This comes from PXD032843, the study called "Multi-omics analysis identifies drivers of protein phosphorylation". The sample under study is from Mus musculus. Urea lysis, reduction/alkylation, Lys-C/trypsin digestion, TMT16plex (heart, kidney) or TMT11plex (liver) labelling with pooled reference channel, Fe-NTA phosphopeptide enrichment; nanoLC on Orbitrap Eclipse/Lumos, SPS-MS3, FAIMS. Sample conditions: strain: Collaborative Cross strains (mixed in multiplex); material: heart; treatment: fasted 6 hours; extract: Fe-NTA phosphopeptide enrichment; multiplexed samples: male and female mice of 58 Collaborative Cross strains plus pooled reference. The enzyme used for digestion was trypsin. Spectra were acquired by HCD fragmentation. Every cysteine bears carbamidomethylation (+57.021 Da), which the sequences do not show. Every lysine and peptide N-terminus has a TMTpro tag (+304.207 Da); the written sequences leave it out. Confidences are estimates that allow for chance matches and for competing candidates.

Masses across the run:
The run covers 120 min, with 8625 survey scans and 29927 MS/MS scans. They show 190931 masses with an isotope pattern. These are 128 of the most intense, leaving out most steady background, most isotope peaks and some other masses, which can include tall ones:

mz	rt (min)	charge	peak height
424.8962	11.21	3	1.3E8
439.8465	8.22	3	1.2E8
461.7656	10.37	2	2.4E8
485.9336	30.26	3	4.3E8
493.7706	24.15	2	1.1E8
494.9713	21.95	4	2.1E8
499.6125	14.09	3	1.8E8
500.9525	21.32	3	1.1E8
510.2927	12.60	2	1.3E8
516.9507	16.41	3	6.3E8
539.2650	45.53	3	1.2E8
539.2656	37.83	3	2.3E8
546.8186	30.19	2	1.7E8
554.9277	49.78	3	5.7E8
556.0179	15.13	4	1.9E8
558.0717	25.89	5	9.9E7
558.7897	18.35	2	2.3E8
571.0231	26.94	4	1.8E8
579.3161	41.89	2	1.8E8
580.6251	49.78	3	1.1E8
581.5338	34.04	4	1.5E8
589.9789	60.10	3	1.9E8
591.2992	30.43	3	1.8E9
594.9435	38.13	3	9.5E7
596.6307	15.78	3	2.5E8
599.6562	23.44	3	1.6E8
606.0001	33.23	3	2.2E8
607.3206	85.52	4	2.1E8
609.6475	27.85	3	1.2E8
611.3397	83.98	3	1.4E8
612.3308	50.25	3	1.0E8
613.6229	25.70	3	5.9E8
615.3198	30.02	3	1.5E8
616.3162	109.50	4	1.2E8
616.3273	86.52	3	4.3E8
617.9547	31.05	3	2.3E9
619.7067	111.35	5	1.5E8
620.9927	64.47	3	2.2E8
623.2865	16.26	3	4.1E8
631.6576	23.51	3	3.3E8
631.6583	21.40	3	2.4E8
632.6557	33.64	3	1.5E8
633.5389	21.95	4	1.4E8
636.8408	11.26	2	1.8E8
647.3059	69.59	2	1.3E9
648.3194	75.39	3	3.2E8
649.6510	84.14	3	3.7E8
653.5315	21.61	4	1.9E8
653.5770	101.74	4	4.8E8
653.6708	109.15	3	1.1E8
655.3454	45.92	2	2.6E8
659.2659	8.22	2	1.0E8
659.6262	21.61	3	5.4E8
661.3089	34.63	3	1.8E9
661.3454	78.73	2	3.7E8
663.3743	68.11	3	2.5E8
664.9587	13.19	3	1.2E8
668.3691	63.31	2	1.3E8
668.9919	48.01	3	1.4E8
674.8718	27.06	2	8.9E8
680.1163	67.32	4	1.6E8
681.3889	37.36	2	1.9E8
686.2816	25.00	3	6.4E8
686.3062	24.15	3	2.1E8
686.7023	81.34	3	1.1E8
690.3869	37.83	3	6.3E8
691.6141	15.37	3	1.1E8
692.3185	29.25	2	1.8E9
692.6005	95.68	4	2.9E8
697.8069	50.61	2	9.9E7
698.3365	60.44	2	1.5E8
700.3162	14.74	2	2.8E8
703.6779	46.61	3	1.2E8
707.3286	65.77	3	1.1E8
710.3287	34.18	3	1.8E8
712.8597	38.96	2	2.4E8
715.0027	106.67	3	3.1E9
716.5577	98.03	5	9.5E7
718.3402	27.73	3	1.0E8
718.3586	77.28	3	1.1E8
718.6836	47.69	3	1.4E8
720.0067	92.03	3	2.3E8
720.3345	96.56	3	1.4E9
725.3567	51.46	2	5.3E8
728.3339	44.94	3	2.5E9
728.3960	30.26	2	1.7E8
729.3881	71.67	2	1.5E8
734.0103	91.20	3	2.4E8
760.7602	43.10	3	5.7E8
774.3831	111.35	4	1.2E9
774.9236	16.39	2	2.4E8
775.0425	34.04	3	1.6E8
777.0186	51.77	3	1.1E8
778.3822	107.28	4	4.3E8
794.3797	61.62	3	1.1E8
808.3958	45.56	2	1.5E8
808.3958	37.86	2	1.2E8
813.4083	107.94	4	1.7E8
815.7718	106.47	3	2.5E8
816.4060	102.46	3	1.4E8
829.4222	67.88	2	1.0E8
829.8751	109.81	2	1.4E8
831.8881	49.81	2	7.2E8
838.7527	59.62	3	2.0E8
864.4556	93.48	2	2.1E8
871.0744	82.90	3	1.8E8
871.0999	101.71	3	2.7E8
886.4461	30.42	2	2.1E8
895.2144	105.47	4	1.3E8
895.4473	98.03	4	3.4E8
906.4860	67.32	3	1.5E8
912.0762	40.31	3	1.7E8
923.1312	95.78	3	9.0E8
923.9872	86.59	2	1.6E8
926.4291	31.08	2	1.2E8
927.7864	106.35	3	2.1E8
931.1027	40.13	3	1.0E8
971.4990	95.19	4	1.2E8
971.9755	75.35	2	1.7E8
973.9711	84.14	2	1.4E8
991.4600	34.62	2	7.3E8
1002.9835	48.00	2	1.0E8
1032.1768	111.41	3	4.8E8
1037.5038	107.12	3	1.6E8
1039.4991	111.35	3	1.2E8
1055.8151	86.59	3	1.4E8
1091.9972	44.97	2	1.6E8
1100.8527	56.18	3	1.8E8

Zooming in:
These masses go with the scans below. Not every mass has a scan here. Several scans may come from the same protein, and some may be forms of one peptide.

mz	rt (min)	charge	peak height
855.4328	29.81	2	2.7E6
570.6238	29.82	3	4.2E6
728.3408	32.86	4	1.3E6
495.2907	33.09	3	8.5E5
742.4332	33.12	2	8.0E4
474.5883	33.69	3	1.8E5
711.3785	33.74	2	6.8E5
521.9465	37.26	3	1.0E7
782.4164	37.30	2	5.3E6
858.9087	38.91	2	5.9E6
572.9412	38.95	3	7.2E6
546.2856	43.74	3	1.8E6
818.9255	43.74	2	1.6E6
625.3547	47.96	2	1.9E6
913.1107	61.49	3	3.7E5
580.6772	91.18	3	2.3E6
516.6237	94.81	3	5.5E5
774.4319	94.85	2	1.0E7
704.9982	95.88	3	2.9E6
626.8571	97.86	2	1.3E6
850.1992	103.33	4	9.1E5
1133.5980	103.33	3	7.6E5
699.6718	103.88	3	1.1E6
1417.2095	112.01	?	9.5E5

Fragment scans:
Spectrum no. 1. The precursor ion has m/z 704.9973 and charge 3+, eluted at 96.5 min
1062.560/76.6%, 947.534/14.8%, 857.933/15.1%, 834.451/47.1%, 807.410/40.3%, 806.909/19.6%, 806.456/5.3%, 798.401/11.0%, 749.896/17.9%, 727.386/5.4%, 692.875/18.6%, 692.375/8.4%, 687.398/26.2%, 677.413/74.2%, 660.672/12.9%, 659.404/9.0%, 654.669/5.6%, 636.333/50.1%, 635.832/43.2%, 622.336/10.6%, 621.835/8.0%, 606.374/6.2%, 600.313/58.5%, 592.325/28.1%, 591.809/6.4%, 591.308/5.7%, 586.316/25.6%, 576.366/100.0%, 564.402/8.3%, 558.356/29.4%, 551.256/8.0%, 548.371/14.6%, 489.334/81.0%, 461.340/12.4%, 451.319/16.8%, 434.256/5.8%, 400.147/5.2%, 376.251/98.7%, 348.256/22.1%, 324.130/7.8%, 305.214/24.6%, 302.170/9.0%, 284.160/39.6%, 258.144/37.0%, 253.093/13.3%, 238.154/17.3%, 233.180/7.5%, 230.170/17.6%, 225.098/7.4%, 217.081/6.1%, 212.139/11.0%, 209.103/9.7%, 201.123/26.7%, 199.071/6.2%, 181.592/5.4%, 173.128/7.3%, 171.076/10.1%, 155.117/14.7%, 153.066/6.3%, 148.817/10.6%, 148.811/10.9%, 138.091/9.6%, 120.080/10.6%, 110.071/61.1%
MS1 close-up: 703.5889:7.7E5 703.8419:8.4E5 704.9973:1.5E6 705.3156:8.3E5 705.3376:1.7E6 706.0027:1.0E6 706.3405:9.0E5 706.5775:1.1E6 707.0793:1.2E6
Best match: AISEELDHALNDM[Oxidation]TSM[Oxidation], confident, 99%
Source protein: a variant or close relative of Tropomyosin alpha-1 chain (Tpm1, P58771)
Interpreted peaks: [(110.071, "Imm-H"), (173.128, "internal-IS-CO"), (199.071, "internal-SE-H2O"), (201.123, "internal-IS"), (209.103, "internal-HA"), (217.081, "internal-SE"), (225.098, "internal-DH-CO"), (253.093, "internal-DH"), (305.214, "tag ion"), (324.130, "internal-DHA"), (348.256, "a1+"), (376.251, "b1+"), (461.340, "a2+"), (489.334, "b2+"), (548.371, "a3+"), (558.356, "b3-H2O+"), (576.366, "b3+"), (591.308, "b8-H2O++"), (591.809, "b8-H2O++ M+1"), (600.313, "b8++"), (635.832, "b9++"), (636.333, "b9++ M+1"), (687.398, "b4-H2O+"), (692.375, "b10++"), (798.401, "b12-NH3++"), (806.456, "a5+"), (806.909, "b12++"), (834.451, "b5+"), (947.534, "b6+"), (1062.560, "b7+")]

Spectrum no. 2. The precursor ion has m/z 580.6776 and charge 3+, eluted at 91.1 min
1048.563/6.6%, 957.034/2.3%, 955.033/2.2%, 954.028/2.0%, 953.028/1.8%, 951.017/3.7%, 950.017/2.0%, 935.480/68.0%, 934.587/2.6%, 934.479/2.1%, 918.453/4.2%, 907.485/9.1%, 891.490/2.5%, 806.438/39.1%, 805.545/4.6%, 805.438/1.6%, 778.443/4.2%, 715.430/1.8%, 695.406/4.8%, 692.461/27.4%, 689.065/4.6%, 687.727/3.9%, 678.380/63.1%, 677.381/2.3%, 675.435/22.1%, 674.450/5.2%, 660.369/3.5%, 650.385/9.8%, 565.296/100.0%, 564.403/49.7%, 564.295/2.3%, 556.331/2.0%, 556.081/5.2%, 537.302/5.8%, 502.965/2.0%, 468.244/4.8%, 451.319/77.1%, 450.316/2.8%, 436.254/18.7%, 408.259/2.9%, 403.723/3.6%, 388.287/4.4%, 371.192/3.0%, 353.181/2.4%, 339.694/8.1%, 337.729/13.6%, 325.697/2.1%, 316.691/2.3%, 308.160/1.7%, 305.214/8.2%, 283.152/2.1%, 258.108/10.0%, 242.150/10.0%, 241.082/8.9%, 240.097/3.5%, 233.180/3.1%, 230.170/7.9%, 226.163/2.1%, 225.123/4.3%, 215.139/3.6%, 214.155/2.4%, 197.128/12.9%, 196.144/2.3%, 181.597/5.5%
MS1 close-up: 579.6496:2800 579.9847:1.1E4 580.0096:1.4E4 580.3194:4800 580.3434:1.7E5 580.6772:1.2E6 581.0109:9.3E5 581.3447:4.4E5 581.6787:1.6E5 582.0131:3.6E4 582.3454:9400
Best match: MEIQEIQLK, likely, 70% / MELQEIQLK, unlikely, 30%
The sequence fits with Ile and with Leu.
Source protein: Tropomyosin alpha-1 chain (Tpm1, P58771) (or a close relative)
Interpreted peaks (first sequence): [(214.155, "internal-IQ-CO"), (226.163, "y1++"), (240.097, "internal-QE-H2O"), (242.150, "internal-IQ"), (258.108, "internal-QE"), (305.214, "tag ion"), (353.181, "internal-EIQ-H2O"), (371.192, "internal-EIQ"), (408.259, "a1+"), (436.254, "b1+"), (451.319, "y1+"), (537.302, "a2+"), (564.403, "y2+"), (565.296, "b2+"), (650.385, "a3+"), (660.369, "b3-H2O+"), (674.450, "y3-H2O+"), (675.435, "y3-NH3+"), (678.380, "b3+"), (692.461, "y3+"), (778.443, "a4+"), (805.545, "y4+"), (806.438, "b4+"), (907.485, "a5+"), (918.453, "b5-NH3+"), (934.587, "y5+"), (935.480, "b5+"), (1048.563, "b6+")]

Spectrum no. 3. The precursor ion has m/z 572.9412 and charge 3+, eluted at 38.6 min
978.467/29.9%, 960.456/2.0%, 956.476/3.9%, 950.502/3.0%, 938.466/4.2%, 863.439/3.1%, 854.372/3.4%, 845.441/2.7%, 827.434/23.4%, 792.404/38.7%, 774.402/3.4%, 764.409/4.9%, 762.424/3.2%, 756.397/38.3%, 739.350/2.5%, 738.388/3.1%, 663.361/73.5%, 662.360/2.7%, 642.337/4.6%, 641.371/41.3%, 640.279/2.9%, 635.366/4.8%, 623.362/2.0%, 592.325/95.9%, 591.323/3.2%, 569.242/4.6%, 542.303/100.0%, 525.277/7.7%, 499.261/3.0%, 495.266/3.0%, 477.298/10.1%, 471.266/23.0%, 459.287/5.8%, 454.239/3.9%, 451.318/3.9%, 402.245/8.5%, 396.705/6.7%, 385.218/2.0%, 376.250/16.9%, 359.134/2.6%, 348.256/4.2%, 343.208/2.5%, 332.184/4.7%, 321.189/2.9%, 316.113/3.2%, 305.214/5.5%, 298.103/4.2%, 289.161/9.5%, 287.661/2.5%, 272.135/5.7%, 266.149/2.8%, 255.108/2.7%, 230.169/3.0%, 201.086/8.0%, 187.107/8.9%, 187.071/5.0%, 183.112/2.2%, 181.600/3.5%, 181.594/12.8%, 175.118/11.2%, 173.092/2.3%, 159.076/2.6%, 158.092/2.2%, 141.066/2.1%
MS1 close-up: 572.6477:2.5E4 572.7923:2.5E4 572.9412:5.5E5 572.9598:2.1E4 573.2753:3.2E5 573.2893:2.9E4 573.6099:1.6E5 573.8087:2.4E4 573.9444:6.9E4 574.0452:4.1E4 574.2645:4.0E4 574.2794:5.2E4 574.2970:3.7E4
Best match: ATDAEADVAS[Phospho]LNR, confident, 99%
Source protein: Tropomyosin alpha-1 chain (Tpm1, P58771) (or a close relative)
Interpreted peaks: [(158.092, "y1-NH3+"), (159.076, "internal-DA-CO"), (173.092, "internal-AE-CO"), (175.118, "y1+"), (187.071, "internal-DA"), (201.086, "internal-AE"), (272.135, "y2-NH3+"), (289.161, "y2+"), (298.103, "internal-DAE-H2O"), (305.214, "tag ion"), (316.113, "internal-DAE"), (321.189, "y6-H3PO4++"), (348.256, "a1+"), (376.250, "b1+"), (385.218, "y3-NH3+"), (402.245, "y3+"), (459.287, "b2-H2O+"), (471.266, "y4-H3PO4+"), (477.298, "b2+"), (542.303, "y5-H3PO4+"), (569.242, "y4+"), (592.325, "b3+"), (635.366, "a4+"), (640.279, "y5+"), (641.371, "y6-H3PO4+"), (663.361, "b4+"), (739.350, "y6+"), (756.397, "y7-H3PO4+"), (764.409, "a5+"), (792.404, "b5+"), (827.434, "y8-H3PO4+"), (854.372, "y7+"), (863.439, "b6+"), (956.476, "y9-H3PO4+"), (960.456, "b7-H2O+"), (978.467, "b7+")]

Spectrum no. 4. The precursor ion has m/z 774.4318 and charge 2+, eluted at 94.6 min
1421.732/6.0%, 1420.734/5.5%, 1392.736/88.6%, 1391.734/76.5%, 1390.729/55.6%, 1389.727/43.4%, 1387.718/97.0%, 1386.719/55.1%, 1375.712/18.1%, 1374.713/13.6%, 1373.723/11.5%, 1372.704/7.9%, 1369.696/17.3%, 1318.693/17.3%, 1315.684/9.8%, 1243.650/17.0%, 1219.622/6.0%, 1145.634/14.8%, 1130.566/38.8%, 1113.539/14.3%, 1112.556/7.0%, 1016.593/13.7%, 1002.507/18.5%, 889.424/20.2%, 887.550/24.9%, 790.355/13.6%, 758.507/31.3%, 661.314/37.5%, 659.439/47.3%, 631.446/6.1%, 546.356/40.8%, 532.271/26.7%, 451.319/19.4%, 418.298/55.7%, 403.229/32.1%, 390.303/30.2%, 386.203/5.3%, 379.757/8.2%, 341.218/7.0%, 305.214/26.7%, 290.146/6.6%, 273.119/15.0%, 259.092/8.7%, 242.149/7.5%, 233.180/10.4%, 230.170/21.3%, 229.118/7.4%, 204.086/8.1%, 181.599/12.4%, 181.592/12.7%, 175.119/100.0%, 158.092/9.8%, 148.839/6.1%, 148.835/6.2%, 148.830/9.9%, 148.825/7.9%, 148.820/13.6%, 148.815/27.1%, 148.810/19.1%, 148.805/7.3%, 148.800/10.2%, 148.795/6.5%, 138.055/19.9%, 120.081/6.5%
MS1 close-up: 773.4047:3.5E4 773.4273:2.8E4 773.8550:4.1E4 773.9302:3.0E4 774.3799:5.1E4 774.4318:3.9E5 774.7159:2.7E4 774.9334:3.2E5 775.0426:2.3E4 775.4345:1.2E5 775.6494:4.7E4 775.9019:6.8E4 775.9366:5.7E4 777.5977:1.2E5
Best match: IQLVEEELDR, confident, 99%
Source protein: Tropomyosin alpha-1 chain (Tpm1, P58771) (or a close relative)
Interpreted peaks: [(158.092, "y1-NH3+"), (175.119, "y1+"), (229.118, "internal-VE"), (242.149, "internal-QL"), (259.092, "internal-EE"), (273.119, "y2-NH3+"), (290.146, "y2+"), (305.214, "tag ion"), (341.218, "internal-QLV"), (386.203, "y3-NH3+"), (390.303, "a1+"), (403.229, "y3+"), (418.298, "b1+"), (532.271, "y4+"), (546.356, "b2+"), (631.446, "a3+"), (659.439, "b3+"), (661.314, "y5+"), (758.507, "b4+"), (790.355, "y6+"), (887.550, "b5+"), (889.424, "y7+"), (1002.507, "y8+"), (1016.593, "b6+"), (1112.556, "y9-H2O+"), (1113.539, "y9-NH3+"), (1130.566, "y9+"), (1145.634, "b7+")]

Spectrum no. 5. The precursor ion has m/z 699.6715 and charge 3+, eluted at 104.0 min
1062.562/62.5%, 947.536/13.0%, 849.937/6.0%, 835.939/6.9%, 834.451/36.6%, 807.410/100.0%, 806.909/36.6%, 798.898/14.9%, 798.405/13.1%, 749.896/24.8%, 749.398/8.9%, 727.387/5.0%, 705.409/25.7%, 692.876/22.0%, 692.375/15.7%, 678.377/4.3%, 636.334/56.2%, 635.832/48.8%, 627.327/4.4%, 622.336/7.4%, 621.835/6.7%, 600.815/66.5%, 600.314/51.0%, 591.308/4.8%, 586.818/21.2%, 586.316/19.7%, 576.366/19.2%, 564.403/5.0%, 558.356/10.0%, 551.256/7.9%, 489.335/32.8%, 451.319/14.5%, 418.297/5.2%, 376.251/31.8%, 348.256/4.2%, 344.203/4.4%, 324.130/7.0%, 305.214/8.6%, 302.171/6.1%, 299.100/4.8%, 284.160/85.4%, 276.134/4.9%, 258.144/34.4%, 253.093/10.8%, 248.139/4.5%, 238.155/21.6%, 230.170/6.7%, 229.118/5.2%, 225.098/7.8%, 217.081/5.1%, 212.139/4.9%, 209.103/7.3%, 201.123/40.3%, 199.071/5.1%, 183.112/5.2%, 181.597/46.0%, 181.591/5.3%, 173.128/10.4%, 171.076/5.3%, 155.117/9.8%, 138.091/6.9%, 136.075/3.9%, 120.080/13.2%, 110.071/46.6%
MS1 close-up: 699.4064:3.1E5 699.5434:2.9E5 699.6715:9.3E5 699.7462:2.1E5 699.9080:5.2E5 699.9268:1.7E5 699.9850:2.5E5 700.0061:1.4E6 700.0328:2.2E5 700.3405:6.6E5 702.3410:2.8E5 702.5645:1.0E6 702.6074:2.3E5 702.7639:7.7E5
Compared with scan 1, the neutral mass is about 15.98 Da lighter. Shared peaks include scan 1's b3+, b5+, b6+, b7+, b8++, b9++, b10++ and b12++.
Best match: AISEELDHALNDM[Oxidation]TSM, likely, 75% / AISEELDHALNDMTSM[Oxidation], unlikely, 15%
Positional isomers that this scan does not fully resolve.
Source protein: a variant or close relative of Tropomyosin alpha-1 chain (Tpm1, P58771)
Interpreted peaks (first sequence): [(110.071, "Imm-H"), (305.214, "tag ion"), (324.130, "internal-DHA"), (348.256, "a1+"), (376.251, "b1+"), (489.335, "b2+"), (558.356, "b3-H2O+"), (576.366, "b3+"), (591.308, "b8-H2O++"), (600.314, "b8++"), (600.815, "b8++ M+1"), (635.832, "b9++"), (636.334, "b9++ M+1"), (692.375, "b10++"), (692.876, "b10++ M+1"), (705.409, "b4+"), (749.398, "b11++"), (806.909, "b12++"), (834.451, "b5+"), (947.536, "b6+"), (1062.562, "b7+")]

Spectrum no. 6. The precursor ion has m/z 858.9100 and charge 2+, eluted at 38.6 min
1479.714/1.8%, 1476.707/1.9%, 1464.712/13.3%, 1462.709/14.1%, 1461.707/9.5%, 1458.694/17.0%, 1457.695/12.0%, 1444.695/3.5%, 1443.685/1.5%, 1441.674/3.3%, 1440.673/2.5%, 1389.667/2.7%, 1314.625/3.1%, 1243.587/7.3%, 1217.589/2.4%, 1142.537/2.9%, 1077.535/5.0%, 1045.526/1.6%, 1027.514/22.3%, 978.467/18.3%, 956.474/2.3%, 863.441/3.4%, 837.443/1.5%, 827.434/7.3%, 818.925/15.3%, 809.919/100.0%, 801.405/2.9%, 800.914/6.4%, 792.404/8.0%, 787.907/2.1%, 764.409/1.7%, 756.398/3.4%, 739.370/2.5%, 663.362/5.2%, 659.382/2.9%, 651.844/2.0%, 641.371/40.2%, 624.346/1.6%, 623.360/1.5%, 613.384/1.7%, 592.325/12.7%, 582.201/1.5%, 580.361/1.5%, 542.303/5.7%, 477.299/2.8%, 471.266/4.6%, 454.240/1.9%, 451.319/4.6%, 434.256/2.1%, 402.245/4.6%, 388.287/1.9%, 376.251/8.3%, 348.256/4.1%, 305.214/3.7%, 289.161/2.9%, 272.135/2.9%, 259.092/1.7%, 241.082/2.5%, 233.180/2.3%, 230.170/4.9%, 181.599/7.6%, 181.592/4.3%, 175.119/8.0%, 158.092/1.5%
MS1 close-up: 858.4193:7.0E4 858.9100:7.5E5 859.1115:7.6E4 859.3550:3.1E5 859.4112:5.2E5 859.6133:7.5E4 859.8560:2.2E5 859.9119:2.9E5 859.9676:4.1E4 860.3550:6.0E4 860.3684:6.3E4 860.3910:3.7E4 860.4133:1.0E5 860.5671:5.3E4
The same neutral mass as scan 3, at another charge and at about the same time. Recurring here: scan 3's b3+, b4+, b5+, b6+, b7+, y1+, y2+ and y3+.
Best match: ATDAEADVAS[Phospho]LNR, confident, 99%
Source protein: Tropomyosin alpha-1 chain (Tpm1, P58771) (or a close relative)
Interpreted peaks: [(158.092, "y1-NH3+"), (175.119, "y1+"), (272.135, "y2-NH3+"), (289.161, "y2+"), (305.214, "tag ion"), (348.256, "a1+"), (376.251, "b1+"), (402.245, "y3+"), (471.266, "y4-H3PO4+"), (477.299, "b2+"), (542.303, "y5-H3PO4+"), (592.325, "b3+"), (641.371, "y6-H3PO4+"), (663.362, "b4+"), (756.398, "y7-H3PO4+"), (764.409, "a5+"), (792.404, "b5+"), (809.919, "parent-H3PO4++"), (827.434, "y8-H3PO4+"), (863.441, "b6+"), (956.474, "y9-H3PO4+"), (978.467, "b7+"), (1027.514, "y10-H3PO4+"), (1077.535, "b8+"), (1142.537, "y11-H3PO4+"), (1217.589, "b10-H3PO4+"), (1243.587, "y12-H3PO4+")]

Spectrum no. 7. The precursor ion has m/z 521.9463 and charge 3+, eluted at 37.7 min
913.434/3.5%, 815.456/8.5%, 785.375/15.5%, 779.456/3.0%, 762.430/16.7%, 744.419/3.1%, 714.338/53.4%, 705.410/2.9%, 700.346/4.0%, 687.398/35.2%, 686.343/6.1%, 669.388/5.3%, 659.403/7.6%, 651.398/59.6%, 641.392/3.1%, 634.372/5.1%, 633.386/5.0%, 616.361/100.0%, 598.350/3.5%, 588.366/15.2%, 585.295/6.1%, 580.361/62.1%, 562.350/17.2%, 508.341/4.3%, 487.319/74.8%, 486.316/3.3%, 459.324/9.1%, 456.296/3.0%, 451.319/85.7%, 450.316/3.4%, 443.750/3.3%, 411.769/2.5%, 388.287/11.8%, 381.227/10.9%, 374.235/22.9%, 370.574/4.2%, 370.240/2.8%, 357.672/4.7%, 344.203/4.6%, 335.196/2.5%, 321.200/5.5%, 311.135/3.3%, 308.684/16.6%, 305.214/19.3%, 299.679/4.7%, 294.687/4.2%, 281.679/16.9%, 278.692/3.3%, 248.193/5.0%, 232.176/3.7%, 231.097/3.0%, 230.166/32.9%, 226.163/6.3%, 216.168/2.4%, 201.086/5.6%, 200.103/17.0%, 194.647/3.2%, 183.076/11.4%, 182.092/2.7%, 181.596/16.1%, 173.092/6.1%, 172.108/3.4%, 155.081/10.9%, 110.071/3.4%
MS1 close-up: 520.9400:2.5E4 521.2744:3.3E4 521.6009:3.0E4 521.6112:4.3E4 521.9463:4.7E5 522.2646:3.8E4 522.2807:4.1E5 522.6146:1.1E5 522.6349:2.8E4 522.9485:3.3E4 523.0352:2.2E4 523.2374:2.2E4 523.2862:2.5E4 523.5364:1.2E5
Best match: S[Phospho]LEAQAEK, confident, 99%
Source protein: Tropomyosin alpha-1 chain (Tpm1, P58771) (or a close relative)
Interpreted peaks: [(172.108, "internal-AQ-CO"), (173.092, "internal-EA-CO"), (183.076, "internal-EA-H2O"), (200.103, "internal-AQ"), (201.086, "internal-EA"), (226.163, "y1++"), (281.679, "y2-H2O++"), (305.214, "tag ion"), (381.227, "y4-H2O++"), (451.319, "y1+"), (487.319, "b2-H3PO4+"), (562.350, "y2-H2O+"), (580.361, "y2+"), (585.295, "b2+"), (616.361, "b3-H3PO4+"), (633.386, "y3-H2O+"), (634.372, "y3-NH3+"), (651.398, "y3+"), (686.343, "a3+"), (687.398, "b4-H3PO4+"), (714.338, "b3+"), (762.430, "y4-NH3+"), (779.456, "y4+"), (785.375, "b4+"), (815.456, "b5-H3PO4+"), (913.434, "b5+")]

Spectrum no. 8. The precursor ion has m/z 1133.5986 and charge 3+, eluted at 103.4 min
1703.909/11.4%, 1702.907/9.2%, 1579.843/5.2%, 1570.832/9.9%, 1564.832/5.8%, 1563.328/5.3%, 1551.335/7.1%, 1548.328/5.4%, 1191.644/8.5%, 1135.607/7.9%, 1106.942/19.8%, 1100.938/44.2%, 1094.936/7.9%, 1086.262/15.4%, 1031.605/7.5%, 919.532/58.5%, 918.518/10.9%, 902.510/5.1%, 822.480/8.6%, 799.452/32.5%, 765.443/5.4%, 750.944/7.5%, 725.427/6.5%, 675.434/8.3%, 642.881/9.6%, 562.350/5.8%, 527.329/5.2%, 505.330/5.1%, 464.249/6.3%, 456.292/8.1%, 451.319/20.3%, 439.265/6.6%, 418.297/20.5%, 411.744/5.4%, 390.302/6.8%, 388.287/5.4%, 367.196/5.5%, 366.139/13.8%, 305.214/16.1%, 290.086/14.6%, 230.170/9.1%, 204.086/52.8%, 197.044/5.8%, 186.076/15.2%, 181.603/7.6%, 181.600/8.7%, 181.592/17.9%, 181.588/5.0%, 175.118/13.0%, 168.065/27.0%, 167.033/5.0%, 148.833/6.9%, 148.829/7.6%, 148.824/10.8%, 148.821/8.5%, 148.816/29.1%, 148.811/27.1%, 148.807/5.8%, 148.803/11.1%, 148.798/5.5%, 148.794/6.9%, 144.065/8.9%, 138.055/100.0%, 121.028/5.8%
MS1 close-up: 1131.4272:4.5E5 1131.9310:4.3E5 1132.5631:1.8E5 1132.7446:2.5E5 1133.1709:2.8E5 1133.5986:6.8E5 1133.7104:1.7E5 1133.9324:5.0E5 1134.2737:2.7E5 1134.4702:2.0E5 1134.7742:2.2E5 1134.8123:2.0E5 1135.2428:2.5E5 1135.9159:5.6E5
Best match: LSGINEIPRPFS[Phospho]PPVTSNTSPPPTAPLAR picked at isotope +1, confident, 98%
Source protein: F-BAR domain only protein 2 (Fcho2, Q3UQN2)
Interpreted peaks: [(175.118, "y1+"), (305.214, "tag ion"), (367.196, "internal-PPTA"), (390.302, "a1+"), (411.744, "y8++"), (418.297, "b1+"), (439.265, "y4-NH3+"), (456.292, "y4+"), (464.249, "internal-PPPTA"), (505.330, "b2+"), (527.329, "y5+"), (562.350, "b3+"), (642.881, "b9++"), (675.434, "b4+"), (725.427, "y7+"), (799.452, "b12-H3PO4++"), (822.480, "y8+"), (902.510, "y9-NH3+"), (918.518, "b6+"), (919.532, "y9+"), (1031.605, "b7+"), (1191.644, "y23-H3PO4++"), (1702.907, "y17+"), (1703.909, "y17+ M+1")]

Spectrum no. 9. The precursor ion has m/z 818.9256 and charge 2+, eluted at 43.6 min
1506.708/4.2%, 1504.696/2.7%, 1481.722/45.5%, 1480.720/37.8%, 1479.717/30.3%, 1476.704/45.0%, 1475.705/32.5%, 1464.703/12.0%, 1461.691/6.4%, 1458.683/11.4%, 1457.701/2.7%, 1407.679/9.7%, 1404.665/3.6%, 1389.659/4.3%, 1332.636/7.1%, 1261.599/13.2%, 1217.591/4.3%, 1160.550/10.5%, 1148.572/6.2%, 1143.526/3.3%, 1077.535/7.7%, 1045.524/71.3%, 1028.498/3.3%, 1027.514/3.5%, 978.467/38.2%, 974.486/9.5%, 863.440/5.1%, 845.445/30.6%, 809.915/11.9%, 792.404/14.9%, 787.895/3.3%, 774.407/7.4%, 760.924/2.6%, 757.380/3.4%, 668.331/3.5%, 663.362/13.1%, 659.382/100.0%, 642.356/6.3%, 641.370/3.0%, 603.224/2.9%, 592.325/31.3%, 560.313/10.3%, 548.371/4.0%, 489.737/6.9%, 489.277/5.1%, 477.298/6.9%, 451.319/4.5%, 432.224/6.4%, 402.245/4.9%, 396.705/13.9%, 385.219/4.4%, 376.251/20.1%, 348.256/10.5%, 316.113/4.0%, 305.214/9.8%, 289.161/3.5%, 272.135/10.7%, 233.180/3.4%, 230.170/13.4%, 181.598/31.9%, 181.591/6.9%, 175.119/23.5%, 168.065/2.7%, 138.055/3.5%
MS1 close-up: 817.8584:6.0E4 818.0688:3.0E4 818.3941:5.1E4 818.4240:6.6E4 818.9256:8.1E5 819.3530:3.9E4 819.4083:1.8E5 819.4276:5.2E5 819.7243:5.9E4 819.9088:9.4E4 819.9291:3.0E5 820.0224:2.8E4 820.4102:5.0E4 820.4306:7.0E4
Against scan 3, the neutral mass is about 79.97 Da lighter. Recurring here: scan 3's b3+, b4+, b5+, b6+, b7+, y1+, y2+ and y3+. Moved by the same mass: that scan's y4+ to 489.277, y5+ to 560.313, y6+ to 659.382, y7+ to 774.407.
Best match: ATDAEADVASLNR, confident, 99%
Source protein: Tropomyosin alpha-1 chain (Tpm1, P58771) (or a close relative)
Interpreted peaks: [(175.119, "y1+"), (272.135, "y2-NH3+"), (289.161, "y2+"), (305.214, "tag ion"), (316.113, "internal-DAE"), (348.256, "a1+"), (376.251, "b1+"), (385.219, "y3-NH3+"), (402.245, "y3+"), (477.298, "b2+"), (489.277, "y4+"), (560.313, "y5+"), (592.325, "b3+"), (641.370, "y6-H2O+"), (642.356, "y6-NH3+"), (659.382, "y6+"), (663.362, "b4+"), (757.380, "y7-NH3+"), (774.407, "y7+"), (792.404, "b5+"), (809.915, "parent-H2O++"), (845.445, "y8+"), (863.440, "b6+"), (974.486, "y9+"), (978.467, "b7+"), (1027.514, "y10-H2O+"), (1028.498, "y10-NH3+"), (1045.524, "y10+"), (1077.535, "b8+"), (1143.526, "y11-NH3+"), (1148.572, "b9+"), (1160.550, "y11+"), (1217.591, "b10-H2O+"), (1261.599, "y12+")]

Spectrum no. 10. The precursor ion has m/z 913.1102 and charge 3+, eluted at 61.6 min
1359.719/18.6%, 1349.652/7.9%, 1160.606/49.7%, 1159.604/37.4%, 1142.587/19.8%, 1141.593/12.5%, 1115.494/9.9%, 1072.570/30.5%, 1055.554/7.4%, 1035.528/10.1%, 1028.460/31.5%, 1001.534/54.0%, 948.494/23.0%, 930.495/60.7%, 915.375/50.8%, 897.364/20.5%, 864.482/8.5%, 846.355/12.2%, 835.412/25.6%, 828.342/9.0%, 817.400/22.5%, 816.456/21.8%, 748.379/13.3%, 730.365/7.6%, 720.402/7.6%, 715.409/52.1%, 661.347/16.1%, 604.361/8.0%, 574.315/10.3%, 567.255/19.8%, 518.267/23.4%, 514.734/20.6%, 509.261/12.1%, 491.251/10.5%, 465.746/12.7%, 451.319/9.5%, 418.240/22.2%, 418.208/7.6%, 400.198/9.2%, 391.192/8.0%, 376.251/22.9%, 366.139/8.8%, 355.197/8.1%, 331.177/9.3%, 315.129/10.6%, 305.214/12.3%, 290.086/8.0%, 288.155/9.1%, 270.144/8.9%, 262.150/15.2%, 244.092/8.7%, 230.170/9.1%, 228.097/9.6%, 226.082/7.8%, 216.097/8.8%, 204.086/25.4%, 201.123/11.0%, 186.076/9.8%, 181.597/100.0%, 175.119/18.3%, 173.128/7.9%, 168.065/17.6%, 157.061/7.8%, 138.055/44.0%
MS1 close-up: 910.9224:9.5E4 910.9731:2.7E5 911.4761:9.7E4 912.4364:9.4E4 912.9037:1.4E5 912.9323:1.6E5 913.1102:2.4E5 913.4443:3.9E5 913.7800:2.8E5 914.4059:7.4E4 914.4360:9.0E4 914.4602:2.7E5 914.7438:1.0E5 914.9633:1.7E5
Best match: AES[Phospho]SSSISSSASLSAANTPTVGVSR, probable, 90% / AESS[Phospho]SSISSSASLSAANTPTVGVSR, unlikely, 5%
Positional isomers that this scan does not fully resolve.
Source protein: F-BAR domain only protein 2 (Fcho2, Q3UQN2)
Interpreted peaks (first sequence): [(173.128, "internal-SI-CO"), (175.119, "y1+"), (201.123, "internal-SI"), (216.097, "internal-NT"), (262.150, "y2+"), (270.144, "internal-SSI-H2O"), (288.155, "internal-SSI"), (305.214, "tag ion"), (355.197, "internal-PTVG"), (376.251, "b1+"), (418.240, "y4+"), (574.315, "b3-H3PO4+"), (661.347, "b4-H3PO4+"), (715.409, "y7+"), (748.379, "b5-H3PO4+"), (816.456, "y8+"), (828.342, "b5-H2O+"), (835.412, "b6-H3PO4+"), (846.355, "b5+"), (915.375, "b6-H2O+"), (930.495, "y9+"), (948.494, "b7-H3PO4+"), (1001.534, "y10+"), (1028.460, "b7-H2O+"), (1035.528, "b8-H3PO4+"), (1055.554, "y11-NH3+"), (1072.570, "y11+"), (1115.494, "b8-H2O+"), (1141.593, "y12-H2O+"), (1142.587, "y12-NH3+"), (1159.604, "y12+"), (1160.606, "y12+ M+1"), (1359.719, "y14+")]

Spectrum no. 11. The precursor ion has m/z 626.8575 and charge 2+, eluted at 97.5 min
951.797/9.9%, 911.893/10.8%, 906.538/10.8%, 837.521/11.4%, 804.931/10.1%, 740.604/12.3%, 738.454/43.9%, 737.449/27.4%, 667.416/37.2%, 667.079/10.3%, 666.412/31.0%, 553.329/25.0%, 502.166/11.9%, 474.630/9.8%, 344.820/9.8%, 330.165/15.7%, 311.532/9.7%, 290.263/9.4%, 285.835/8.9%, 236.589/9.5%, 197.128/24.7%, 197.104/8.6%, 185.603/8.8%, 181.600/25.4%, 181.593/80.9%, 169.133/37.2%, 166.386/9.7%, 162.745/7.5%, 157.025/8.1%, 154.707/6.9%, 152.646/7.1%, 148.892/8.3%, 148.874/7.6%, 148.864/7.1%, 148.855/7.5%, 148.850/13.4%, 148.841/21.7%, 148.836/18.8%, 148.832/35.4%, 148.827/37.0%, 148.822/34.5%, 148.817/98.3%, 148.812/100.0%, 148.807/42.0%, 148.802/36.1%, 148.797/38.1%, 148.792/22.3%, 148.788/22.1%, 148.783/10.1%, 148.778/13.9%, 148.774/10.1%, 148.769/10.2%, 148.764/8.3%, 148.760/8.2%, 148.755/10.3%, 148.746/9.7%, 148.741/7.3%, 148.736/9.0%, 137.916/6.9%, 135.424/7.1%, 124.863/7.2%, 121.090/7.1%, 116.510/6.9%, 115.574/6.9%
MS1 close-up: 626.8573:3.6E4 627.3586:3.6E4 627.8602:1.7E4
Best match: none found

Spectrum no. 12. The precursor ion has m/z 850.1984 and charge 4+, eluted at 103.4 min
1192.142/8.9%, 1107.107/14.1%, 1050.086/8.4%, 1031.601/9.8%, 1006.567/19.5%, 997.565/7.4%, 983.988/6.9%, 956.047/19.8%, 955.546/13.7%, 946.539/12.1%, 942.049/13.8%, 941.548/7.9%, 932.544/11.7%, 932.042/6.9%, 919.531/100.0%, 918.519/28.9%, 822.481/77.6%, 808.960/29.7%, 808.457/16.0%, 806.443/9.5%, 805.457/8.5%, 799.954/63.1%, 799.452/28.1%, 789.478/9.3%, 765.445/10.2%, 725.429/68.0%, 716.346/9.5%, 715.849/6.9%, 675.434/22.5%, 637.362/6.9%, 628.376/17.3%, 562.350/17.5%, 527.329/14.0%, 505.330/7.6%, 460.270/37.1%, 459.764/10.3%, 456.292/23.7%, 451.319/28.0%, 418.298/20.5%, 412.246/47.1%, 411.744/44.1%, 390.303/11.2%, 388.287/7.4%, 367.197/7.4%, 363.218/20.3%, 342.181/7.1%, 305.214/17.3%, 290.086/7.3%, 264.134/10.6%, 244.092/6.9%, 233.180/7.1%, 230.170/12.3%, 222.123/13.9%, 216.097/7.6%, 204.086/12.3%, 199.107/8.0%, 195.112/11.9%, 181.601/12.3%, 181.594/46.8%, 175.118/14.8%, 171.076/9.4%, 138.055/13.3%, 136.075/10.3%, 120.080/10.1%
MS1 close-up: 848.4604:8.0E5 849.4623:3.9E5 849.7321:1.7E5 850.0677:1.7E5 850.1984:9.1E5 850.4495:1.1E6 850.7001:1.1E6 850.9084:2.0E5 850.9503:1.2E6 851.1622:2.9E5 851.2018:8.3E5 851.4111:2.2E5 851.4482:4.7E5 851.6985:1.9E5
Best match: LSGINEIPRPFS[Phospho]PPVTSNTSPPPTAPLAR, possible, 60% / LSGINEIPRPFSPPVTS[Phospho]NTSPPPTAPLAR, unlikely, 15% / LSGINEIPRPFSPPVT[Phospho]SNTSPPPTAPLAR, unlikely, 10% / LSGINEIPRPFSPPVTSNT[Phospho]SPPPTAPLAR, unlikely, 10%
Positional isomers that this scan does not fully resolve.
Source protein: F-BAR domain only protein 2 (Fcho2, Q3UQN2)
Interpreted peaks (first sequence): [(120.080, "Imm-F"), (175.118, "y1+"), (195.112, "internal-PP"), (199.107, "internal-PT"), (216.097, "internal-NT"), (244.092, "internal-NE"), (305.214, "tag ion"), (363.218, "y7++"), (367.197, "internal-PPTA"), (390.303, "a1+"), (411.744, "y8++"), (418.298, "b1+"), (456.292, "y4+"), (460.270, "y9++"), (505.330, "b2+"), (527.329, "y5+"), (562.350, "b3+"), (628.376, "y6+"), (675.434, "b4+"), (725.429, "y7+"), (789.478, "b5+"), (799.452, "b12-H3PO4++"), (805.457, "y8-NH3+"), (822.481, "y8+"), (918.519, "b6+"), (919.531, "y9+"), (1006.567, "y10+"), (1031.601, "b7+")]

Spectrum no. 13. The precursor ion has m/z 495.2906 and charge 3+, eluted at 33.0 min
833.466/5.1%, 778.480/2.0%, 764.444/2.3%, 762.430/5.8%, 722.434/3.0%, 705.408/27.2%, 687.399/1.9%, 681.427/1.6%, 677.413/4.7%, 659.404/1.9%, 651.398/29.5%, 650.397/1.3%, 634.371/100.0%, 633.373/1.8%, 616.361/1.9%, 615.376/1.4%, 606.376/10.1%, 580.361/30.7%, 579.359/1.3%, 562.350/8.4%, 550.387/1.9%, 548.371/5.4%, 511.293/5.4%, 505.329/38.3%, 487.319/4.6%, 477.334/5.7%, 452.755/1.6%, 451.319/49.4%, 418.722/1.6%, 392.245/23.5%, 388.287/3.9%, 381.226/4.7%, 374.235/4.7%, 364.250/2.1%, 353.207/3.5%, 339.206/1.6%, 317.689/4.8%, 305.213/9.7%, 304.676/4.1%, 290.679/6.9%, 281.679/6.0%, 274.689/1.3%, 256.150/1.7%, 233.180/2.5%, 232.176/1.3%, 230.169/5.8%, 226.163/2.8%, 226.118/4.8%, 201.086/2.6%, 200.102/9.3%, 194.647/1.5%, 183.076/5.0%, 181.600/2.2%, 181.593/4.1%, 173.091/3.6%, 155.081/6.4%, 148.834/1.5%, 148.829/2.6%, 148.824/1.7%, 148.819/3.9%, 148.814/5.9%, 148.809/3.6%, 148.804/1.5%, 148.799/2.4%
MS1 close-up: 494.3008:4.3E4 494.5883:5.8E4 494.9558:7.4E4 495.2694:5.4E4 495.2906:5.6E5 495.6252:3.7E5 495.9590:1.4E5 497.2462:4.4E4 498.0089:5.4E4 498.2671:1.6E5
Against scan 7, the neutral mass is about 79.97 Da lighter. Recurring here: scan 7's y1+, y1++, y2+ and y3+. Shifted by that mass: that scan's b2+ to 505.329, b3+ to 634.371, b4+ to 705.408, b5+ to 833.466.
Best match: SLEAQAEK, confident, 99%
Source protein: Tropomyosin alpha-1 chain (Tpm1, P58771) (or a close relative)
Interpreted peaks: [(173.091, "internal-EA-CO"), (183.076, "internal-EA-H2O"), (200.102, "internal-AQ"), (201.086, "internal-EA"), (226.163, "y1++"), (281.679, "y2-H2O++"), (305.213, "tag ion"), (317.689, "y3-NH3++"), (364.250, "a1+"), (381.226, "y4-H2O++"), (392.245, "b1+"), (451.319, "y1+"), (477.334, "a2+"), (487.319, "b2-H2O+"), (505.329, "b2+"), (562.350, "y2-H2O+"), (580.361, "y2+"), (606.376, "a3+"), (616.361, "b3-H2O+"), (634.371, "b3+"), (651.398, "y3+"), (677.413, "a4+"), (687.399, "b4-H2O+"), (705.408, "b4+"), (762.430, "y4-NH3+"), (833.466, "b5+")]

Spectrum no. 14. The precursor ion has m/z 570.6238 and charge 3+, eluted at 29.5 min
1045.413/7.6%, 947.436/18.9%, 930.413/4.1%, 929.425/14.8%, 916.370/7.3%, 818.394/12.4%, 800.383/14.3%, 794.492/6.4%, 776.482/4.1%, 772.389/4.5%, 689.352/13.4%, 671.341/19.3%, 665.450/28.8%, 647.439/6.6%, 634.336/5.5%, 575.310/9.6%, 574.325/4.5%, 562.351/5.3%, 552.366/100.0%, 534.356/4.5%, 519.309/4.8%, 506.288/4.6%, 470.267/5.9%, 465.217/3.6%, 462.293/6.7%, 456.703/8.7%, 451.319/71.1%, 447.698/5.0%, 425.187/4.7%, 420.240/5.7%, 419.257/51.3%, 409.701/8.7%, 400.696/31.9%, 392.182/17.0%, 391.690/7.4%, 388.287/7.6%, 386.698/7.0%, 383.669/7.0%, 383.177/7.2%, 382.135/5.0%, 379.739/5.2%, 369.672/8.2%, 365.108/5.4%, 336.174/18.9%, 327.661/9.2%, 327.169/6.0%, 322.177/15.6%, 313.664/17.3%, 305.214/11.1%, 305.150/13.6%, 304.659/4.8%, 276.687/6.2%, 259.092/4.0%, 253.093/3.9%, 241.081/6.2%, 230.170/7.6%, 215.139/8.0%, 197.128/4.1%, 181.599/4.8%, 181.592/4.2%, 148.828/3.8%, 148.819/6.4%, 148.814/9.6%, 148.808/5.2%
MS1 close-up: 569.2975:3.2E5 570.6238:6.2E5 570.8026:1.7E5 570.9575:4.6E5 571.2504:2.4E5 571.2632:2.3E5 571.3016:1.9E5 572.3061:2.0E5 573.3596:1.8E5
Best match: NSS[Phospho]NEELTK, probable, 95%
Source protein: F-BAR domain only protein 2 (Fcho2, Q3UQN2)
Interpreted peaks: [(197.128, "internal-LT-H2O"), (215.139, "internal-LT"), (241.081, "internal-EE-H2O"), (259.092, "internal-EE"), (276.687, "y2++"), (305.214, "tag ion"), (419.257, "b1+"), (451.319, "y1+"), (506.288, "b2+"), (534.356, "y2-H2O+"), (552.366, "y2+"), (575.310, "b3-H3PO4+"), (647.439, "y3-H2O+"), (665.450, "y3+"), (689.352, "b4-H3PO4+"), (776.482, "y4-H2O+"), (794.492, "y4+"), (818.394, "b5-H3PO4+"), (916.370, "b5+"), (947.436, "b6-H3PO4+"), (1045.413, "b6+")]

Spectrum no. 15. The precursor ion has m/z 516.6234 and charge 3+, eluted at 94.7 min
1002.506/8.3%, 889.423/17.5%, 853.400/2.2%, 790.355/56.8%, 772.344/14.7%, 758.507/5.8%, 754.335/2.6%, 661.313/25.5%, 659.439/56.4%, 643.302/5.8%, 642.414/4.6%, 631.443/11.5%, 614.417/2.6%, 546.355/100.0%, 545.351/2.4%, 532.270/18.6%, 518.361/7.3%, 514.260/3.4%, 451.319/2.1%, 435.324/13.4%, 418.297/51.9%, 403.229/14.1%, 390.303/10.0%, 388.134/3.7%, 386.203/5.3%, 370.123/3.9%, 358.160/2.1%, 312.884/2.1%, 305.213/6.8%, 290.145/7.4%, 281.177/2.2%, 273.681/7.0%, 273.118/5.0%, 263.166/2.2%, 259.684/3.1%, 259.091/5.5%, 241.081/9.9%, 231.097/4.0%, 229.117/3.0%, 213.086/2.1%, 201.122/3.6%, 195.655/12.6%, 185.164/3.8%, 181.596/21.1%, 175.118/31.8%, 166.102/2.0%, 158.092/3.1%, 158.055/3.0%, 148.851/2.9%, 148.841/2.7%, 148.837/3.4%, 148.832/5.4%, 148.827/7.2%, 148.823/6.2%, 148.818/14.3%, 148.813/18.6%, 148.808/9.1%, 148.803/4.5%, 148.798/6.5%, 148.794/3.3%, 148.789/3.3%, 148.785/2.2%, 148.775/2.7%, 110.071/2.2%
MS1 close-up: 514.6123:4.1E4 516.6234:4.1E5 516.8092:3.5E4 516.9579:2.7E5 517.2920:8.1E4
Same neutral mass as scan 4, at another charge and at about the same time. Recurring here: scan 4's y1+, y2+, y3+, y4+, y5+, y6+, y7+ and y8+.
Best match: IQLVEEELDR, confident, 99%
Source protein: Tropomyosin alpha-1 chain (Tpm1, P58771) (or a close relative)
Interpreted peaks: [(158.092, "y1-NH3+"), (175.118, "y1+"), (201.122, "internal-VE-CO"), (229.117, "internal-VE"), (231.097, "internal-EE-CO"), (241.081, "internal-EE-H2O"), (259.091, "internal-EE"), (273.118, "y2-NH3+"), (290.145, "y2+"), (305.213, "tag ion"), (358.160, "internal-VEE"), (370.123, "internal-EEE-H2O"), (386.203, "y3-NH3+"), (388.134, "internal-EEE"), (390.303, "a1+"), (403.229, "y3+"), (418.297, "b1+"), (514.260, "y4-H2O+"), (518.361, "a2+"), (532.270, "y4+"), (546.355, "b2+"), (631.443, "a3+"), (642.414, "b3-NH3+"), (643.302, "y5-H2O+"), (659.439, "b3+"), (661.313, "y5+"), (758.507, "b4+"), (772.344, "y6-H2O+"), (790.355, "y6+"), (889.423, "y7+"), (1002.506, "y8+")]

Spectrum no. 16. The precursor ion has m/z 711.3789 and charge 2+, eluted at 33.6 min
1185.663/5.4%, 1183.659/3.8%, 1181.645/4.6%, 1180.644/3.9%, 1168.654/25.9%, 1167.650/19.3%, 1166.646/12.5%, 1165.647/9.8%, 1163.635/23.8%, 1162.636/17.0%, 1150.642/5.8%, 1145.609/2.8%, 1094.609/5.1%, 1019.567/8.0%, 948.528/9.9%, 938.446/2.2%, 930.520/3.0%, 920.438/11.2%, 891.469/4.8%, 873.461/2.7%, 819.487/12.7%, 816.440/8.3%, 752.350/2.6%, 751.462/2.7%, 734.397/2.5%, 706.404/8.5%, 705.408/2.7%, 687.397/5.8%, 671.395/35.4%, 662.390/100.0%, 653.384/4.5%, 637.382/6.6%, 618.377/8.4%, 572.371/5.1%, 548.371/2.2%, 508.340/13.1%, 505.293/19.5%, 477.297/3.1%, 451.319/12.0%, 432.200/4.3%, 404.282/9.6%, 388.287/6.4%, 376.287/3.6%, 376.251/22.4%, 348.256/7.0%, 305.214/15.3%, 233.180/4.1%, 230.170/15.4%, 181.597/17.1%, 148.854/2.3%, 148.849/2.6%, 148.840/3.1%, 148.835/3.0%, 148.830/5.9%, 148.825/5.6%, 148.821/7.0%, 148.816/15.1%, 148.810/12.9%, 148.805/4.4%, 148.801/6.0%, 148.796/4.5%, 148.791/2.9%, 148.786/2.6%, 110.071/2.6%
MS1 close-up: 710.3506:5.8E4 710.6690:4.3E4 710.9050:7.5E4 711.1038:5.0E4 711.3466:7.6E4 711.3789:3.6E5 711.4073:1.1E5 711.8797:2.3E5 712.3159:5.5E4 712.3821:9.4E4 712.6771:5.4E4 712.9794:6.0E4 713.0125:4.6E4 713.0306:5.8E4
Best match: AELS[Phospho]EGK, probable, 85%
Source protein: Tropomyosin alpha-1 chain (Tpm1, P58771)
Interpreted peaks: [(305.214, "tag ion"), (348.256, "a1+"), (376.251, "b1+"), (451.319, "y1+"), (477.297, "a2+"), (505.293, "b2+"), (508.340, "y2+"), (618.377, "b3+"), (637.382, "y3+"), (662.390, "parent-H3PO4++"), (687.397, "b4-H3PO4+"), (706.404, "y4-H3PO4+"), (816.440, "b5-H3PO4+"), (819.487, "y5-H3PO4+"), (873.461, "b6-H3PO4+"), (948.528, "y6-H3PO4+")]

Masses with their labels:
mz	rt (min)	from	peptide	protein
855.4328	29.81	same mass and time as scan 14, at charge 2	NSS[Phospho]NEELTK	Fcho2
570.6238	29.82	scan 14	NSS[Phospho]NEELTK	Fcho2
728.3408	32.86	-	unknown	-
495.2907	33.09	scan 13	SLEAQAEK	Tpm1 (or a close relative)
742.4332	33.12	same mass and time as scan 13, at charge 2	SLEAQAEK	Tpm1 (or a close relative)
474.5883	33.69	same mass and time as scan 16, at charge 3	AELS[Phospho]EGK	Tpm1
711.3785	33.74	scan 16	AELS[Phospho]EGK	Tpm1
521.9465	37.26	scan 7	S[Phospho]LEAQAEK	Tpm1 (or a close relative)
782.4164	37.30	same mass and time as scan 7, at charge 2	S[Phospho]LEAQAEK	Tpm1 (or a close relative)
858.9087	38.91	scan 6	ATDAEADVAS[Phospho]LNR	Tpm1 (or a close relative)
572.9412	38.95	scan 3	ATDAEADVAS[Phospho]LNR	Tpm1 (or a close relative)
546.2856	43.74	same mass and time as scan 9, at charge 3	ATDAEADVASLNR	Tpm1 (or a close relative)
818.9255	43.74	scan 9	ATDAEADVASLNR	Tpm1 (or a close relative)
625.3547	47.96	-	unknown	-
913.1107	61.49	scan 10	AES[Phospho]SSSISSSASLSAANTPTVGVSR (site uncertain)	Fcho2
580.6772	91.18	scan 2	MEIQEIQLK (I or L uncertain)	Tpm1 (or a close relative)
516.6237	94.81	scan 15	IQLVEEELDR	Tpm1 (or a close relative)
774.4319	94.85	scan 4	IQLVEEELDR	Tpm1 (or a close relative)
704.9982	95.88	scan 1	AISEELDHALNDM[Oxidation]TSM[Oxidation]	a variant or close relative of Tpm1
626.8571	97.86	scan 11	unknown	-
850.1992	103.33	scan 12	LSGINEIPRPFS[Phospho]PPVTSNTSPPPTAPLAR (site uncertain)	Fcho2
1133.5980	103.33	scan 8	LSGINEIPRPFS[Phospho]PPVTSNTSPPPTAPLAR picked at isotope +1	Fcho2
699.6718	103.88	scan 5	AISEELDHALNDM[Oxidation]TSM (site uncertain)	a variant or close relative of Tpm1
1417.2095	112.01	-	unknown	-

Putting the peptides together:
- Scans 1, 2, 3, 4, 5, 6, 7, 9, 13, 15 and 16: 6 peptides of Tropomyosin alpha-1 chain (Tpm1, P58771) or of its close relatives.
- Scans 8, 10, 12 and 14: 3 peptides of F-BAR domain only protein 2 (Fcho2, Q3UQN2). These scans cover residues 401-409 and 476-529 of its 809 residues.